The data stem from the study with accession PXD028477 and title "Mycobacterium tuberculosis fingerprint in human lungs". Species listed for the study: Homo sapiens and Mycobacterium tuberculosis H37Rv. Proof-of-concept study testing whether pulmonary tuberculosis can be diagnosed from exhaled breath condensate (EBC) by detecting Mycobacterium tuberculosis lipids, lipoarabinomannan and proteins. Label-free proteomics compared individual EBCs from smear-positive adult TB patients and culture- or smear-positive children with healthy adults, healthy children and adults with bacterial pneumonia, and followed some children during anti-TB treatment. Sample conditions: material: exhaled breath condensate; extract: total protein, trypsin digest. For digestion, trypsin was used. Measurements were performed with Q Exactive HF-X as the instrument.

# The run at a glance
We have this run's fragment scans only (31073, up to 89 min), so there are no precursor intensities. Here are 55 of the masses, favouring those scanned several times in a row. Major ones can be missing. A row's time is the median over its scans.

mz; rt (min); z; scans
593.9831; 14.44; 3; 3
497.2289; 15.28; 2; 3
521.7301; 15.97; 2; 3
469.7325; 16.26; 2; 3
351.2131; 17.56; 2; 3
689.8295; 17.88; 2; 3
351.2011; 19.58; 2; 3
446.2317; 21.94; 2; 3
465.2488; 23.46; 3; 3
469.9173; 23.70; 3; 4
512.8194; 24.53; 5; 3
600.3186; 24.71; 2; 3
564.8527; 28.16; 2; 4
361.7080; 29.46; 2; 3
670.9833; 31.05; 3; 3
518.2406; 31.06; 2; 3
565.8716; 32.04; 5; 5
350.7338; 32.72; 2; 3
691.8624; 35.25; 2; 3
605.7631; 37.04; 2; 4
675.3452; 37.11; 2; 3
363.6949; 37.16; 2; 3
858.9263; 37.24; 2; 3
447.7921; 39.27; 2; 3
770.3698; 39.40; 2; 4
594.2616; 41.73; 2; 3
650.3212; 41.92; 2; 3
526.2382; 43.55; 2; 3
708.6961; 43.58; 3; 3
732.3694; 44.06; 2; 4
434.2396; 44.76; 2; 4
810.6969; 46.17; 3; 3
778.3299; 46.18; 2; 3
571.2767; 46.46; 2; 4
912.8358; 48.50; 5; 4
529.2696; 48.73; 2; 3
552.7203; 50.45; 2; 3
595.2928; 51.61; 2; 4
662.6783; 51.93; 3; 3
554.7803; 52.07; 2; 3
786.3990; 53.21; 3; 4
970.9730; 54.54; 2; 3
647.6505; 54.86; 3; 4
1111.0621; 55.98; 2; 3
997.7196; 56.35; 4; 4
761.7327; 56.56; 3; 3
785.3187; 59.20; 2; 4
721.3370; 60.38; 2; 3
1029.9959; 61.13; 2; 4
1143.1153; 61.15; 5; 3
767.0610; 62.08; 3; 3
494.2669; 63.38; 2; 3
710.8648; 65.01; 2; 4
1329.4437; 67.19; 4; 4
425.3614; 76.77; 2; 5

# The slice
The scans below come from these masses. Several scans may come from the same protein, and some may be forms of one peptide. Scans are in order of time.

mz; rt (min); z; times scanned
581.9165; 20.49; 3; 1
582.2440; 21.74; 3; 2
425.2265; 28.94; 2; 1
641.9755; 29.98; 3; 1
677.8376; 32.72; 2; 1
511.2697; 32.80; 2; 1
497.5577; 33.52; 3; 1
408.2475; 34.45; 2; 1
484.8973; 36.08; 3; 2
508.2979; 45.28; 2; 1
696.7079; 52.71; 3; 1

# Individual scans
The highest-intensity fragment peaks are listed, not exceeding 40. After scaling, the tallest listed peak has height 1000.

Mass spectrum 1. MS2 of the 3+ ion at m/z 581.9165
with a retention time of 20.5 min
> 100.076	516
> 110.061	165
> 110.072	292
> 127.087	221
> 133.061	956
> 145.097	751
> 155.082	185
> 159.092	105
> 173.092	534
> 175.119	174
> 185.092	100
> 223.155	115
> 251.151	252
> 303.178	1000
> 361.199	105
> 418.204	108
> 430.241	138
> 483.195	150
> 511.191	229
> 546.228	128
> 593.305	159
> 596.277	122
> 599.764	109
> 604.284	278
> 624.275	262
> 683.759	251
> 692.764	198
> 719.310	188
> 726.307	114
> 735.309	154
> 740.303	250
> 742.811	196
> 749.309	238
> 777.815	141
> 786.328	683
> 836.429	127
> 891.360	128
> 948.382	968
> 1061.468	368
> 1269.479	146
Annotated peaks:
immonium H: 110.072
a2: 145.097
b2-H2O: 155.082
immonium W: 159.092
b2: 173.092
y1: 175.119
int HL-CO: 223.155
int HL: 251.151
y2: 303.178
y3: 418.204
y10²⁺: 599.764
y4: 604.284
y5: 719.310
y13²⁺: 742.811
y14-NH3²⁺: 777.815
y14²⁺: 786.328
y7: 891.360
y8: 948.382
y9: 1061.468
Proposed peptides:
* ATSGDNHLGGDDWDQR: confident

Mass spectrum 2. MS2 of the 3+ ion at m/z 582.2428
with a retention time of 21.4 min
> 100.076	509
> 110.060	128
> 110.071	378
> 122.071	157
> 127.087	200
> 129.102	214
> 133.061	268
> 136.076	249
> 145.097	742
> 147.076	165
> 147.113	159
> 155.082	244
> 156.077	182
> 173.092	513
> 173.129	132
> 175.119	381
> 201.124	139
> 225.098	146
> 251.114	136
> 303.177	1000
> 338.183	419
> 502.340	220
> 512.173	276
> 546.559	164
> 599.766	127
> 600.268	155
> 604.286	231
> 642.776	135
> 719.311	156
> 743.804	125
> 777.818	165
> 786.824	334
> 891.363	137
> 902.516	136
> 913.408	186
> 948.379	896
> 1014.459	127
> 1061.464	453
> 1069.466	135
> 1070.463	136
Compared with scan 1, this peptide measures about 0.98 Da heavier. The peaks in common include scan 1's y1, y2, y4, y5, y7, y8, y9 and y10²⁺. Moved by the same mass, divided by the ion's charge: scan 1's y14²⁺ to 786.824.
Annotated peaks:
immonium H: 110.071
a2: 145.097
b2-H2O: 155.082
b2: 173.092
y1: 175.119
y2: 303.177
y10²⁺: 599.766
y10²⁺ iso1: 600.268
y4: 604.286
y5: 719.311
y14-H2O²⁺: 777.818
y14²⁺: 786.824
y7: 891.363
y8: 948.379
y9: 1061.464
Proposed peptides:
* ATSGDN[Deamidated]HLGGDDWDQR: fairly confident

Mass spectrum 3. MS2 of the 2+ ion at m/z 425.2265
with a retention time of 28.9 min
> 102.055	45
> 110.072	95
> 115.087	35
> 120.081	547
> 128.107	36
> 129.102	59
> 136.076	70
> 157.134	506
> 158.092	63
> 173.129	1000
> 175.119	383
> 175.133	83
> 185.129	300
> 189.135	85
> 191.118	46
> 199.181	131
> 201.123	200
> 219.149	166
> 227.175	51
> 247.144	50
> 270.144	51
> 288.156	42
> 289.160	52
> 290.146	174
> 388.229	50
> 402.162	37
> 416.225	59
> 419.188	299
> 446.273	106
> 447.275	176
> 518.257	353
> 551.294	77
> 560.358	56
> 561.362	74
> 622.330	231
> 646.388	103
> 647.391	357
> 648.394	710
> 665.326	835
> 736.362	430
Annotated peaks:
immonium E: 102.055
immonium F: 120.081
a2: 157.134
y1-NH3: 158.092
y1: 175.119
b2: 185.129
int FV-CO: 219.149
int FV: 247.144
y2: 290.146
y3-NH3: 402.162
precursor-H2O²⁺: 416.225
y3: 419.188
y4: 518.257
y5: 665.326
y6: 736.362
Proposed peptides:
* LAFVEDR: fairly confident

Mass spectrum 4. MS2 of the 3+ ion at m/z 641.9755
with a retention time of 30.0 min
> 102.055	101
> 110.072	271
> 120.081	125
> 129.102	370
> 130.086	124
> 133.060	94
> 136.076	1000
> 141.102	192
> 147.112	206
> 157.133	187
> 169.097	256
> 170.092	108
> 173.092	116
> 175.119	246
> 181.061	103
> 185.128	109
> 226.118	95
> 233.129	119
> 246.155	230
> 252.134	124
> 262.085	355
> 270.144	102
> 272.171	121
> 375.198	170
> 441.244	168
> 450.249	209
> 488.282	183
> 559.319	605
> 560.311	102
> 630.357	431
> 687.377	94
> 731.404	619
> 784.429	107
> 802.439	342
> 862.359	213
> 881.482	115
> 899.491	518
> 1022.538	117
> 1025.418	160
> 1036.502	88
Annotated peaks:
immonium E: 102.055
immonium Y: 136.076
int PA-CO: 141.102
int AI-CO: 157.133
int PA: 169.097
int AT: 173.092
y1: 175.119
int AI: 185.128
y2: 246.155
int PAT-H2O: 252.134
b2: 262.085
int PAT: 270.144
y3: 375.198
y9-H2O²⁺: 441.244
y9²⁺: 450.249
y4: 488.282
y5: 559.319
y6: 630.357
y7: 731.404
y8-H2O: 784.429
y8: 802.439
b7: 862.359
y9-H2O: 881.482
y9: 899.491
b8: 1025.418
Proposed peptides:
* NM[Oxidation]IDKDEYPATAAIEAR: confident

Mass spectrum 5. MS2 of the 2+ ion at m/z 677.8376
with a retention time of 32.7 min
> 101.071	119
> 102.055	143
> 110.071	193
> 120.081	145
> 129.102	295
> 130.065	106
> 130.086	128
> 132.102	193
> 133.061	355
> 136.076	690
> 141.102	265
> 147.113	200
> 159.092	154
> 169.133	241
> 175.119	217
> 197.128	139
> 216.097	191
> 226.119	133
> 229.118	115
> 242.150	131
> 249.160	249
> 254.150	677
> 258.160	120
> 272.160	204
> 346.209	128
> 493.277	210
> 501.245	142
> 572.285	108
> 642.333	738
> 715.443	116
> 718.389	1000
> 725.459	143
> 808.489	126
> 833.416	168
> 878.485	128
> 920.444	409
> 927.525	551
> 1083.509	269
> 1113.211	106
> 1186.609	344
Annotated peaks:
immonium Q: 101.071
immonium F: 120.081
y1-H2O: 129.102
y1-NH3: 130.086
immonium Y: 136.076
y1: 147.113
int PQ: 226.119
b3-H2O: 254.150
b3: 272.160
y3: 346.209
y4: 493.277
int PQFQ: 501.245
int PQFQA: 572.285
y6: 718.389
y7: 833.416
y8: 920.444
y9: 1083.509
Proposed peptides:
* ASLYSDPQFQAK: confident

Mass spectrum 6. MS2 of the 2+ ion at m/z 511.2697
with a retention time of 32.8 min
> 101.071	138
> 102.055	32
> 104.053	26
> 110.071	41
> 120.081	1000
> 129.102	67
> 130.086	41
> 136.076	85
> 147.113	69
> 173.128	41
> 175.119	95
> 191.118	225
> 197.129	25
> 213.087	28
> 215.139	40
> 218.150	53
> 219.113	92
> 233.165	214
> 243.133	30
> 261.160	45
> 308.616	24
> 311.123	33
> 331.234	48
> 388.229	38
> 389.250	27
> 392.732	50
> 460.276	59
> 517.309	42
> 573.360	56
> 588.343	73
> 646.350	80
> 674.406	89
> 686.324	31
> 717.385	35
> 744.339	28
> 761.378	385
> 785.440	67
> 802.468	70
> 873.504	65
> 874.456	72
Annotated peaks:
immonium Q: 101.071
immonium E: 102.055
immonium F: 120.081
y1: 175.119
int LT-H2O: 197.129
int LT: 215.139
a2: 233.165
b2: 261.160
y3: 389.250
y4: 517.309
y5: 646.350
y6: 761.378
y7: 874.456
Proposed peptides:
* FLDEQLTR: confident

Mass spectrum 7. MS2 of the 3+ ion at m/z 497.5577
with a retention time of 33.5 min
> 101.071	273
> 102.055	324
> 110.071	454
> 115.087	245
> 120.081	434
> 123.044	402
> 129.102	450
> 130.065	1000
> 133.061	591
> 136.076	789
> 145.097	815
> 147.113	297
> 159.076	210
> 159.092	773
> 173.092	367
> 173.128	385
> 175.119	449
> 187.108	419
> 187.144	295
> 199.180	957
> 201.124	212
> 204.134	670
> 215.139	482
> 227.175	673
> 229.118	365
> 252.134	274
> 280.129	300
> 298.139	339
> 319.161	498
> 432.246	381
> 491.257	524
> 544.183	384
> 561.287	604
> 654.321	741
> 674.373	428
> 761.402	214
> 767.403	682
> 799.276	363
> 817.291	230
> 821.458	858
Annotated peaks:
immonium E: 102.055
immonium H: 110.071
y1-H2O: 129.102
y1: 147.113
immonium W: 159.092
y2-NH3: 187.108
y2: 204.134
y3: 319.161
y4: 432.246
b5: 544.183
y5: 561.287
y6: 674.373
y7: 761.402
b7-H2O: 799.276
b7: 817.291
Proposed peptides:
* HM[Oxidation]GSDWSIEIDGK: confident

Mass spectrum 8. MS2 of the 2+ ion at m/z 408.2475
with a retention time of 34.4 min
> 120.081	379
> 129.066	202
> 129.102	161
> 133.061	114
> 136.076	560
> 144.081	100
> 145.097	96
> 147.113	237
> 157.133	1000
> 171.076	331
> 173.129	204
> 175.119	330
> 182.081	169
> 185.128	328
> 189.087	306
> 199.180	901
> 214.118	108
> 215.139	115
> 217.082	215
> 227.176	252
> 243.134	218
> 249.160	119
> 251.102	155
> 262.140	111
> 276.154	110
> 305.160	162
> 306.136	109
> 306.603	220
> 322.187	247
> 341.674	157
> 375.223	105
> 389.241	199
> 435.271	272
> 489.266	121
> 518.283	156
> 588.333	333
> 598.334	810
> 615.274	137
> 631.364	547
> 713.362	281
Annotated peaks:
y1-H2O: 129.102
y1: 147.113
a2: 157.133
b2: 185.128
y2: 276.154
y3: 389.241
y4: 518.283
y5: 631.364
Proposed peptides:
* ALLELEK: leaning

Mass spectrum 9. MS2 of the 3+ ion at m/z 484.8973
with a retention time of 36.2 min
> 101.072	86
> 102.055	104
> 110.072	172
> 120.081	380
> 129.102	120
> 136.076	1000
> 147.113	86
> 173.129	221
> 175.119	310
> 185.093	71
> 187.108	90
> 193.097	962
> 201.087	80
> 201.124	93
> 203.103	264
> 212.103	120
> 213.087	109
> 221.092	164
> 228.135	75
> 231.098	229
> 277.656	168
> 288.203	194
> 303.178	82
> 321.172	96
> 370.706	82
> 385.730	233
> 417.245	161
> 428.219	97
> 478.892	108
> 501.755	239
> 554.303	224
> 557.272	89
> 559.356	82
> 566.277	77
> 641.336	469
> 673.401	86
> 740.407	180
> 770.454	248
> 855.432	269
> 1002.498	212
Annotated peaks:
immonium E: 102.055
immonium H: 110.072
immonium F: 120.081
immonium Y: 136.076
y1: 175.119
int VS: 187.108
a2: 193.097
int TE-CO: 203.103
int TE-H2O: 213.087
b2: 221.092
int TE: 231.098
y4²⁺: 277.656
y2: 288.203
y5²⁺: 321.172
y6²⁺: 370.706
y3: 417.245
y7²⁺: 428.219
precursor-H2O³⁺: 478.892
y8²⁺: 501.755
y4: 554.303
y9-H2O²⁺: 557.272
y9²⁺: 566.277
y5: 641.336
y6: 740.407
y7: 855.432
y8: 1002.498
Proposed peptides:
* GYTEFDVSHELR: confident

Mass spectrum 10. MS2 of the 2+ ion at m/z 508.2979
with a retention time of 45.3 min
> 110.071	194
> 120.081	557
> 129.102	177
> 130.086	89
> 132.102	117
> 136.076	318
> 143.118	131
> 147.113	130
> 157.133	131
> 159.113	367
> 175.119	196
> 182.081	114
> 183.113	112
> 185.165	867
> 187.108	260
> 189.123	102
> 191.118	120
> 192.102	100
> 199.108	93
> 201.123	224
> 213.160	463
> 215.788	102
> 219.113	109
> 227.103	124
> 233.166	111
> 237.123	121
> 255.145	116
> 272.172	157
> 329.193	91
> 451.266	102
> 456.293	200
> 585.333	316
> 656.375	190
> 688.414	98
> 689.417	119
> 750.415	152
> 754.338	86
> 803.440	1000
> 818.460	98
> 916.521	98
Annotated peaks:
immonium F: 120.081
y1: 175.119
a2: 185.165
int FA-CO: 191.118
b2: 213.160
int FA: 219.113
y2-NH3: 255.145
y2: 272.172
y4: 456.293
y5: 585.333
y6: 656.375
y7: 803.440
y8: 916.521
Proposed peptides:
* VIFAEAIPR: fairly confident

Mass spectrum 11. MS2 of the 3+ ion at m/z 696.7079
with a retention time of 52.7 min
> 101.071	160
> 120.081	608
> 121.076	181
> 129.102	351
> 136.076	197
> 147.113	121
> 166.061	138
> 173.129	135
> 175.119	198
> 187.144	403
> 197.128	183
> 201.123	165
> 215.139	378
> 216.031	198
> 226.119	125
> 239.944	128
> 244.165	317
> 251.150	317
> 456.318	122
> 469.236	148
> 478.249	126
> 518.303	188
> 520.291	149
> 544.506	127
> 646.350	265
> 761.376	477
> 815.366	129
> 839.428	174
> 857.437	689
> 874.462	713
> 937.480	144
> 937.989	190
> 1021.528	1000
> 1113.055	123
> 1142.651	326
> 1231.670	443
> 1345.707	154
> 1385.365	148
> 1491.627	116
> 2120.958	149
Relative to scan 6, this peptide measures about 1066.58 Da heavier. Recurring here: scan 6's y1, y5, y6 and y7.
Annotated peaks:
immonium Q: 101.071
immonium F: 120.081
int TV-CO: 173.129
y1: 175.119
a2: 187.144
b2-H2O: 197.128
int TV: 201.123
b2: 215.139
b9-NH3²⁺: 469.236
y5: 646.350
y6: 761.376
b8-H2O: 839.428
b8: 857.437
y7: 874.462
y16²⁺: 937.480
y16²⁺ iso1: 937.989
y8: 1021.528
y10: 1231.670
y11: 1345.707
Proposed peptides:
* ITVDADKNPLFLDEQLTR: fairly confident

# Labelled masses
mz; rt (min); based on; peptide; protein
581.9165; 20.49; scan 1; ATSGDNHLGGDDWDQR; dnaK
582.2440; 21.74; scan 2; ATSGDN[Deamidated]HLGGDDWDQR; dnaK
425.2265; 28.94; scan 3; LAFVEDR; enc
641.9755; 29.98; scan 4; NM[Oxidation]IDKDEYPATAAIEAR; gadB
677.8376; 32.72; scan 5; ASLYSDPQFQAK; lpqY
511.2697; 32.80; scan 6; FLDEQLTR; dnaK
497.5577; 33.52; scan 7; HM[Oxidation]GSDWSIEIDGK; dnaK
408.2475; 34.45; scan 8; ALLELEK (uncertain); ogt (or a close relative), if the peptide is right
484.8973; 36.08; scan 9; GYTEFDVSHELR; gadB
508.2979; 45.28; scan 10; VIFAEAIPR; fadD13
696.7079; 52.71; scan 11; ITVDADKNPLFLDEQLTR; dnaK

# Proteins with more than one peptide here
- Scans 1, 2, 6, 7 and 11: 4 peptides of Chaperone protein DnaK (dnaK, P9WMJ9, Mycobacterium tuberculosis). These scans cover residues 72-84, 192-207 and 258-275 of its 625 residues.
- Scans 4 and 9: 2 peptides of Glutamate decarboxylase (gadB, I6YG46, Mycobacterium tuberculosis). These scans cover residues 82-98 and 385-396 of its 460 residues.